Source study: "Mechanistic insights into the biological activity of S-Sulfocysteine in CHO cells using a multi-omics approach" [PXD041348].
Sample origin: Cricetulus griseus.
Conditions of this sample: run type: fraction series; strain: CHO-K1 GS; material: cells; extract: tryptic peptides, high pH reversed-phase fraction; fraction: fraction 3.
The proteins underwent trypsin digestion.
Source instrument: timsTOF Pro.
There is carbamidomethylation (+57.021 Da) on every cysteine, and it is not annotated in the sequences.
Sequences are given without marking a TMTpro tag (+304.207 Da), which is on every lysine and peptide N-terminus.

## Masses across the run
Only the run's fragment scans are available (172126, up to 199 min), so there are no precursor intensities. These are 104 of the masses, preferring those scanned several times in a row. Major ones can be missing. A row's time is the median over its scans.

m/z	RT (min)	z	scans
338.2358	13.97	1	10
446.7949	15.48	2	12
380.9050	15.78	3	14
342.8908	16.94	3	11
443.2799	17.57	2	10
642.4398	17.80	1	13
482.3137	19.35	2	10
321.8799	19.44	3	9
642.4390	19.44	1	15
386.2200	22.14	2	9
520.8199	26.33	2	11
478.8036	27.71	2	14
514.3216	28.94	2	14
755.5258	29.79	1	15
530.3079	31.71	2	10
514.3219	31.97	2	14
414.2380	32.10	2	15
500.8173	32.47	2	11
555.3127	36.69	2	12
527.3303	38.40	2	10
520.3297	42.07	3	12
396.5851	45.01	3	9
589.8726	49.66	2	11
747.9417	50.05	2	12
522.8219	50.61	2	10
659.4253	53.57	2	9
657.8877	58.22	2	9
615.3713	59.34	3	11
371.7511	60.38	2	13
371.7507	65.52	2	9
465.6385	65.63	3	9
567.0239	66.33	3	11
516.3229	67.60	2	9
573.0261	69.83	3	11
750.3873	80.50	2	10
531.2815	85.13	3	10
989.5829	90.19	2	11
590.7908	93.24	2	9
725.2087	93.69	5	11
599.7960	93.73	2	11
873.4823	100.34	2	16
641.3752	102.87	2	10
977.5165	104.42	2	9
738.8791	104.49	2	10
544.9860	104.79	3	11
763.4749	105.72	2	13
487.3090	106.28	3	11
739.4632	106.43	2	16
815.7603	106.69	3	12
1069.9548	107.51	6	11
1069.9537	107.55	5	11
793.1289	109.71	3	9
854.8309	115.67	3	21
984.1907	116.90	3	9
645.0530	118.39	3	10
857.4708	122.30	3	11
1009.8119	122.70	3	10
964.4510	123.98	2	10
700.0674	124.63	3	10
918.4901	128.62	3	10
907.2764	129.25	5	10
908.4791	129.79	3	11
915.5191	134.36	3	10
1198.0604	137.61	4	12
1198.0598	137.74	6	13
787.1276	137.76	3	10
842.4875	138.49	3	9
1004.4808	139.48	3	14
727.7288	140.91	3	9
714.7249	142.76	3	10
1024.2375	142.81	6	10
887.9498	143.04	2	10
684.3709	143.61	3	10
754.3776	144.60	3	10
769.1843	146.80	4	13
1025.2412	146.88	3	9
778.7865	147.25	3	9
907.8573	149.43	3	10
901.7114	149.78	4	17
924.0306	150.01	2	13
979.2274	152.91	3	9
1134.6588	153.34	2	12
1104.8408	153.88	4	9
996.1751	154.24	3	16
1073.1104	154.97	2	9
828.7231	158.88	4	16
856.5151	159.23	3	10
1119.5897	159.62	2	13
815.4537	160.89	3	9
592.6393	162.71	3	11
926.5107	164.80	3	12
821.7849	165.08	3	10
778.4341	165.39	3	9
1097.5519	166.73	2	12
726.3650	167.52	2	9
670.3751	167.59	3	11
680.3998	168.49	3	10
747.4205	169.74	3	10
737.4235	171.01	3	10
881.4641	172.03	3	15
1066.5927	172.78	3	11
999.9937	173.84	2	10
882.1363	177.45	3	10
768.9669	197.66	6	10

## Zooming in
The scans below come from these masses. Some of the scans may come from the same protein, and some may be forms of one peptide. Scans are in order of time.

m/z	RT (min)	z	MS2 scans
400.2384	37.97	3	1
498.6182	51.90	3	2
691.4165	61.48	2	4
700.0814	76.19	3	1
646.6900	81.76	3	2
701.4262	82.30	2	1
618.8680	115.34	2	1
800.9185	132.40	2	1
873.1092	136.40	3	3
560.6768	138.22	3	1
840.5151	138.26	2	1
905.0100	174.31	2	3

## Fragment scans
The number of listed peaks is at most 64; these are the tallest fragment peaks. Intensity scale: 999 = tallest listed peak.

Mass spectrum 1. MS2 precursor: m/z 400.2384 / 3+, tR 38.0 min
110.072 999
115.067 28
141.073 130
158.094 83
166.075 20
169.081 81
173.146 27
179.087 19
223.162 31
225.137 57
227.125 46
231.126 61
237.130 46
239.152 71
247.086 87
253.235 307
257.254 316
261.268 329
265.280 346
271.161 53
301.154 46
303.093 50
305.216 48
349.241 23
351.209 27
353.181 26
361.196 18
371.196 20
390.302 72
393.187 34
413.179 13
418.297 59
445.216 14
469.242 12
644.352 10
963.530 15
Possible sequences:
1) LHANVNAR (fairly high)
Protein: Nuclear factor NF-kappa-B p100 subunit (Nfkb2, A0A9J7JKN4)
Peaks accounted for:
644.352,y6
418.297,b1
158.094,y1-NH3
115.067,y2-NH3^2+
390.302,a1
110.072,immonium H
305.216,cleaved tag

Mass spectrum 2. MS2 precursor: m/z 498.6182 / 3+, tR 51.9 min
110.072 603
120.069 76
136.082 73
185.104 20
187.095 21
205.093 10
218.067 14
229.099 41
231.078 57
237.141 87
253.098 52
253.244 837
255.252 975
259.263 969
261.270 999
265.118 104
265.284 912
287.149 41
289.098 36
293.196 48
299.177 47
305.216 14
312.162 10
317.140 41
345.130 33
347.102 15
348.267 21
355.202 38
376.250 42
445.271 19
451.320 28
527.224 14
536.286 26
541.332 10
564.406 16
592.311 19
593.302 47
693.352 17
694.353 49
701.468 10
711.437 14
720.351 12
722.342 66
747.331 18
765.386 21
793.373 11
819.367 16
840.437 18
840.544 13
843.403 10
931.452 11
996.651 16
Possible sequences:
1) ACGEAHLK (fairly high)
Protein: Deoxyribose-phosphate aldolase (Dera, A0A8C2MX69)
Peaks accounted for:
451.320,y1
564.406,y2
701.468,y3
376.250,b1
536.286,b2
593.302,b3
722.342,b4
793.373,b5
694.353,a4
765.386,a5
110.072,immonium H
305.216,cleaved tag

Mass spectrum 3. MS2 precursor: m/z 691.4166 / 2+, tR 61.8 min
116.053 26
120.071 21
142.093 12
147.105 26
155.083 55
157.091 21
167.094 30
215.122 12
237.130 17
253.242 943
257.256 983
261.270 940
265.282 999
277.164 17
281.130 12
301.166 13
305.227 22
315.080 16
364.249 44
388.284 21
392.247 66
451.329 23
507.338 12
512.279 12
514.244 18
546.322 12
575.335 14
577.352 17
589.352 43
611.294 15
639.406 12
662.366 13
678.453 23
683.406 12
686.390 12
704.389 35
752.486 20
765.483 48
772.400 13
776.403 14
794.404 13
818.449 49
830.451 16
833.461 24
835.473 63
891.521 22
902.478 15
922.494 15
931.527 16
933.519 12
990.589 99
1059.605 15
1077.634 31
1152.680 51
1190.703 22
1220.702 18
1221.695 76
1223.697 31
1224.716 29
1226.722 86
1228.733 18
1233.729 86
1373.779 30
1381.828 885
Possible sequences:
1) SPGASNLK (fairly high)
Protein: Nuclear factor NF-kappa-B p100 subunit (Nfkb2, A0A9J7JKN4)
Peaks accounted for:
678.453,y3
765.483,y4
990.589,y7
392.247,b1
546.322,b3
704.389,b5
818.449,b6
931.527,b7
686.390,b5-H2O
364.249,a1
1381.828,parent

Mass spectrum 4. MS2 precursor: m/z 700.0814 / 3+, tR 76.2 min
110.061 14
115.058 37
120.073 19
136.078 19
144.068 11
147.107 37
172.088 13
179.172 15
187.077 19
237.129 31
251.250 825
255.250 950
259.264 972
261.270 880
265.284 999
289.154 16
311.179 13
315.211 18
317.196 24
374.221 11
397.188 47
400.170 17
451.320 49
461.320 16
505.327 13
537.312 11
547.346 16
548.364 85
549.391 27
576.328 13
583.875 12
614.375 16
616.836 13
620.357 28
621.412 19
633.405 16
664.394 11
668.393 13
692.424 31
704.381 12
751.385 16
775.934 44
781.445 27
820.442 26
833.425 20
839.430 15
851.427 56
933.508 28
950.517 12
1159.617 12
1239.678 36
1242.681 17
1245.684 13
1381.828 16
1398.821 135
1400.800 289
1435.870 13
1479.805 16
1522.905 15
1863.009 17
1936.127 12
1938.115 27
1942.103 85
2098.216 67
Possible sequences:
1) GVDAGEVAKDPK (fairly high)
Protein: Nuclear factor NF-kappa-B p100 subunit (Nfkb2, A0A9J7JKN4)
Peaks accounted for:
451.320,y1
548.364,y2
583.875,y5^2+
633.405,y6^2+
1522.905,y9
576.328,b3
704.381,b5
833.425,b6
775.934,b10^2+
2098.216,parent

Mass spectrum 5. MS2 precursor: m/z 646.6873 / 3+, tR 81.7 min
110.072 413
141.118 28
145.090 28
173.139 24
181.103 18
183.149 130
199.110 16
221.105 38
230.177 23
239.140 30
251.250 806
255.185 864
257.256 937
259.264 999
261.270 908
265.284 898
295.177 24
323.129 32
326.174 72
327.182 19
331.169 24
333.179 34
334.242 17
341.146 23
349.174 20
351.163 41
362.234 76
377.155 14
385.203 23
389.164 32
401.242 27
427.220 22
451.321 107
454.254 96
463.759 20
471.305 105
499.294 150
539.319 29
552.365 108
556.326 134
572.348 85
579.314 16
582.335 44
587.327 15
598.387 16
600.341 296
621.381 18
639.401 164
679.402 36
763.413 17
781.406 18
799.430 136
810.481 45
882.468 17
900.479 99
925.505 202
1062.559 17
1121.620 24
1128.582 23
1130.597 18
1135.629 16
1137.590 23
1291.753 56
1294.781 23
Possible sequences:
1) GHTPLDLTCSTK (high)
Protein: Nuclear factor NF-kappa-B p100 subunit (Nfkb2, A0A9J7JKN4)
Peaks accounted for:
451.321,y1
552.365,y2
639.401,y3
799.430,y4
900.479,y5
1128.582,y7
362.234,b1
499.294,b2
600.341,b3
810.481,b5
925.505,b6
621.381,y3-H2O
781.406,y4-H2O
882.468,y5-H2O
582.335,b3-H2O
454.254,b6-H2O^2+
1121.620,b8-H2O
334.242,a1
471.305,a2
572.348,a3
427.220,internal-TPLD
110.072,immonium H

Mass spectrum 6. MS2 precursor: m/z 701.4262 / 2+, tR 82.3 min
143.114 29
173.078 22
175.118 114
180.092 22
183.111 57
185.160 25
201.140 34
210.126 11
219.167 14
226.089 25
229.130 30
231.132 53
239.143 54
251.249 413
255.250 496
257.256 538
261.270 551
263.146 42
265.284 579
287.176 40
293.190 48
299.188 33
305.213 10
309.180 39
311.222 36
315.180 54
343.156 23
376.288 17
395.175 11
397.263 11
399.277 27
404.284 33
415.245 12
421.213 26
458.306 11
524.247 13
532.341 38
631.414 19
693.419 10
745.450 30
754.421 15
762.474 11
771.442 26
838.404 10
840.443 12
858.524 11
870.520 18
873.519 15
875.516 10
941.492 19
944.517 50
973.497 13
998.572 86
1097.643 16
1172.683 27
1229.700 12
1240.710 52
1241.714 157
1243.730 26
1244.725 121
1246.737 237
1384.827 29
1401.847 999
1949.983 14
Possible sequences:
1) VQVNQAAVLR (fairly high)
Protein: Deoxyribose-phosphate aldolase (Dera, A0A8C2MX69)
Peaks accounted for:
175.118,y1
458.306,y4
771.442,y7
870.520,y8
998.572,y9
404.284,b1
532.341,b2
631.414,b3
745.450,b4
873.519,b5
754.421,y7-NH3
1097.643,b8-NH3
376.288,a1
1401.847,parent
305.213,cleaved tag

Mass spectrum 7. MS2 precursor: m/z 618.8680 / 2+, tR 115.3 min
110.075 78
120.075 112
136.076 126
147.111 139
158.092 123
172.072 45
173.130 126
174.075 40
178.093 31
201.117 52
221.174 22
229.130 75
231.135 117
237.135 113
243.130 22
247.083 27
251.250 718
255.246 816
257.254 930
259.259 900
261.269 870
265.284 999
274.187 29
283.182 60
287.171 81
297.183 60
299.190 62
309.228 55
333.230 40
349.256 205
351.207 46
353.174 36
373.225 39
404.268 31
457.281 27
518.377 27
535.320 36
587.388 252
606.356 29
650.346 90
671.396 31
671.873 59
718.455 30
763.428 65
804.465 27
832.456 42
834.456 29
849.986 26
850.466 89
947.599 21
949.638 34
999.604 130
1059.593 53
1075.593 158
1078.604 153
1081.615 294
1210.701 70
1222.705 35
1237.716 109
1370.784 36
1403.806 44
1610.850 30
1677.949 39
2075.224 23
Possible sequences:
1) VMDLSIVR (fairly high)
Protein: Nuclear factor NF-kappa-B p100 subunit (Nfkb2, A0A9J7JKN4)
Peaks accounted for:
274.187,y2
587.388,y5
535.320,b2
650.346,b3
763.428,b4
850.466,b5
158.092,y1-NH3
457.281,y4-NH3
832.456,b5-H2O

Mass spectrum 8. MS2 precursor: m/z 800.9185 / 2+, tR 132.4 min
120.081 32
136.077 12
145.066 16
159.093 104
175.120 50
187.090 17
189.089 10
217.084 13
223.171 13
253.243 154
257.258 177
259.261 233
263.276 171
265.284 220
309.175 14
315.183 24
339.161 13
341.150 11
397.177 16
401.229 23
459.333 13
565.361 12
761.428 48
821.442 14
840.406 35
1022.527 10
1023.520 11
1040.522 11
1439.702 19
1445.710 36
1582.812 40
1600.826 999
Possible sequences:
1) GSEFDLSWISR (fairly high)
Protein: Deoxyribose-phosphate aldolase (Dera, A0A8C2MX69)
Peaks accounted for:
175.120,y1
761.428,y6
1023.520,y8
840.406,b5
1040.522,b7
1022.527,b7-H2O
1600.826,parent
120.081,immonium F
159.093,immonium W

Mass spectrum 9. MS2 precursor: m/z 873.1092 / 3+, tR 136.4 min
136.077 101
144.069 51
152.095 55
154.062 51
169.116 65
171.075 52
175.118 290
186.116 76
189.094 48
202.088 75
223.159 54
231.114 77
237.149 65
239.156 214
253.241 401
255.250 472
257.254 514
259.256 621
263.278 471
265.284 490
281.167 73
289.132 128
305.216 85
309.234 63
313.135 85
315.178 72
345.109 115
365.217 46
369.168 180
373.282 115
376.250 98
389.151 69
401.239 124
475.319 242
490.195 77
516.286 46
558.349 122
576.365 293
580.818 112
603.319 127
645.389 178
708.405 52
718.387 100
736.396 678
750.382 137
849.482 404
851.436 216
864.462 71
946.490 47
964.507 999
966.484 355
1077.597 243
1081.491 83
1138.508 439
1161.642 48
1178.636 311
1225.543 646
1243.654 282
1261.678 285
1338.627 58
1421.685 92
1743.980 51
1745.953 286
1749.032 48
Possible sequences:
1) AVTCIDLTTLSGDDTFSNVQR (high)
Protein: Deoxyribose-phosphate aldolase (Dera, A0A8C2MX69)
Peaks accounted for:
175.118,y1
516.286,y4
603.319,y5
750.382,y6
851.436,y7
1081.491,y9
1138.508,y10
1225.543,y11
1338.627,y12
376.250,b1
475.319,b2
576.365,b3
736.396,b4
849.482,b5
964.507,b6
1077.597,b7
1178.636,b8
558.349,b3-H2O
718.387,b4-H2O
946.490,b6-H2O
1261.678,b9-H2O
708.405,a4
389.151,internal-CID
490.195,internal-TCID
305.216,cleaved tag

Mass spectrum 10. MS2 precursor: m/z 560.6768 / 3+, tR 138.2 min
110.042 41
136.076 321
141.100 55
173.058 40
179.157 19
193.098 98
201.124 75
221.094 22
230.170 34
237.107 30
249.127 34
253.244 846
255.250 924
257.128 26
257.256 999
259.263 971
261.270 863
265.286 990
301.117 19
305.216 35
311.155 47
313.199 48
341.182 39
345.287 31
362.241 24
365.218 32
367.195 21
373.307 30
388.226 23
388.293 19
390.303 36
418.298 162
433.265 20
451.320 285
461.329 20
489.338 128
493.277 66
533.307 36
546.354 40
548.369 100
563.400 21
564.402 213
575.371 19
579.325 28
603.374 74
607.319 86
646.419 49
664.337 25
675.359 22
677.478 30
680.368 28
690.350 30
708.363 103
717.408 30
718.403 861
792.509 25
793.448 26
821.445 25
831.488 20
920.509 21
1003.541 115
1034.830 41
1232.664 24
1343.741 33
Possible sequences:
1) LAGGDLGDLLK (high)
Protein: Nuclear factor NF-kappa-B p100 subunit (Nfkb2, A0A9J7JKN4)
Peaks accounted for:
451.320,y1
564.402,y2
677.478,y3
792.509,y4
418.298,b1
489.338,b2
546.354,b3
603.374,b4
718.403,b5
831.488,b6
1003.541,b8
390.303,a1
305.216,cleaved tag

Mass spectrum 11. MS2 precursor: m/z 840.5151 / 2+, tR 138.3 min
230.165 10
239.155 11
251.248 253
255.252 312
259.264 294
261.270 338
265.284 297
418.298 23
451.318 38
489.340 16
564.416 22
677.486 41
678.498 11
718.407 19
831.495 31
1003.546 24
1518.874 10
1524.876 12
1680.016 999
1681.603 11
Same neutral mass as scan 10, at another charge and at about the same time. The peaks in common include that scan's b1, b2, b5, b6, b8, y1 and y3.
Possible sequences:
1) LAGGDLGDLLK (fairly high)
Protein: Nuclear factor NF-kappa-B p100 subunit (Nfkb2, A0A9J7JKN4)
Peaks accounted for:
451.318,y1
677.486,y3
418.298,b1
489.340,b2
718.407,b5
831.495,b6
1003.546,b8
1680.016,parent

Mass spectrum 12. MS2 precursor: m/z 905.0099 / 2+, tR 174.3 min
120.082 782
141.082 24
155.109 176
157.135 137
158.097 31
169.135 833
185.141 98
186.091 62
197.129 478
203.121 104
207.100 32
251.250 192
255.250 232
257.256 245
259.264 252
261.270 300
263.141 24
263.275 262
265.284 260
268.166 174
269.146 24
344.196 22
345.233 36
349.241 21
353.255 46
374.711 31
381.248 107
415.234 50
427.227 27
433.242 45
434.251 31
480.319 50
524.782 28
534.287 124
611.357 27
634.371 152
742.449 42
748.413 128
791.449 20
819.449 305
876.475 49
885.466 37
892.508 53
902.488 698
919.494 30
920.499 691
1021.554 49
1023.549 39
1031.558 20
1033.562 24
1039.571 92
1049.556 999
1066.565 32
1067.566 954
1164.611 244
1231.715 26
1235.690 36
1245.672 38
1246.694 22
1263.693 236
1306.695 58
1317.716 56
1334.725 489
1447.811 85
Possible sequences:
1) ETVNATFPVAIVML (high)
Protein: Deoxyribose-phosphate aldolase (Dera, A0A8C2MX69)
Peaks accounted for:
263.141,y2
742.449,y7
434.251,b1
634.371,b3
748.413,b4
819.449,b5
920.499,b6
1067.566,b7
1164.611,b8
1263.693,b9
1334.725,b10
1447.811,b11
344.196,y3-H2O
902.488,b6-H2O
1049.556,b7-H2O
1245.672,b9-H2O
892.508,a6
1039.571,a7
1235.690,a9
197.129,internal-PV
268.166,internal-PVA
381.248,internal-PVAI
415.234,internal-FPVA
480.319,internal-PVAIV
611.357,internal-PVAIVM
120.082,immonium F

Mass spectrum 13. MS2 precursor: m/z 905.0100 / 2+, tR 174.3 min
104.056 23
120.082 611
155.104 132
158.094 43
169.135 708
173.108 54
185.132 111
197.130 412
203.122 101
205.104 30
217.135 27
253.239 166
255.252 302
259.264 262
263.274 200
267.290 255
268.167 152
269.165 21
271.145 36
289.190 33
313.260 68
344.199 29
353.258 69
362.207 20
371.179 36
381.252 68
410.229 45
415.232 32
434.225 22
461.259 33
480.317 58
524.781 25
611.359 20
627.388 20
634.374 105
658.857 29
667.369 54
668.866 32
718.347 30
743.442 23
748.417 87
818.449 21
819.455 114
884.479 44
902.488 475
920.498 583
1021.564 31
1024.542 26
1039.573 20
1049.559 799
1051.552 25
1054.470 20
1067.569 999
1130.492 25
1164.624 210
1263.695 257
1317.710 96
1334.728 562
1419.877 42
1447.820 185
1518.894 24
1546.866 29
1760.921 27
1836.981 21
Same precursor as scan 12 and at about the same time. Recurring here: scan 12's b4, b5, b6, b7, b8, b9, b10 and b11.
Possible sequences:
1) ETVNATFPVAIVML (high)
Protein: Deoxyribose-phosphate aldolase (Dera, A0A8C2MX69)
Peaks accounted for:
362.207,y3
634.374,b3
748.417,b4
819.455,b5
920.498,b6
1067.569,b7
1164.624,b8
1263.695,b9
1334.728,b10
1447.820,b11
344.199,y3-H2O
902.488,b6-H2O
1049.559,b7-H2O
1317.710,b10-NH3
1039.573,a7
169.135,internal-PV-CO
197.130,internal-PV
268.167,internal-PVA
381.252,internal-PVAI
415.232,internal-FPVA
480.317,internal-PVAIV
611.359,internal-PVAIVM
120.082,immonium F

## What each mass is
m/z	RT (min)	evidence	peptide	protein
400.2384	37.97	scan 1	LHANVNAR	Nfkb2
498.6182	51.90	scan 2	ACGEAHLK	Dera
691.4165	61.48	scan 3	SPGASNLK	Nfkb2
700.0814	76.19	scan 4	GVDAGEVAKDPK	Nfkb2
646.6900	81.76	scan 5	GHTPLDLTCSTK	Nfkb2
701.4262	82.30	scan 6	VQVNQAAVLR	Dera
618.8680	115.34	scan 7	VMDLSIVR	Nfkb2
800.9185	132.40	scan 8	GSEFDLSWISR	Dera
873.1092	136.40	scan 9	AVTCIDLTTLSGDDTFSNVQR	Dera
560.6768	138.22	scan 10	LAGGDLGDLLK	Nfkb2
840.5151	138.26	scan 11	LAGGDLGDLLK	Nfkb2
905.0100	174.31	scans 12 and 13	ETVNATFPVAIVML	Dera

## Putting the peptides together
- Scans 1, 3, 4, 5, 7, 10 and 11: 6 peptides of Nuclear factor NF-kappa-B p100 subunit (Nfkb2, A0A9J7JKN4). These scans cover residues 184-191, 222-229, 412-423, 659-666, 732-743 and 825-835 of its 902 residues.
- Scans 2, 6, 8, 9, 12 and 13: 5 peptides of Deoxyribose-phosphate aldolase (Dera, A0A8C2MX69). These scans cover residues 7-27, 50-70, 181-188 and 224-237 of its 318 residues.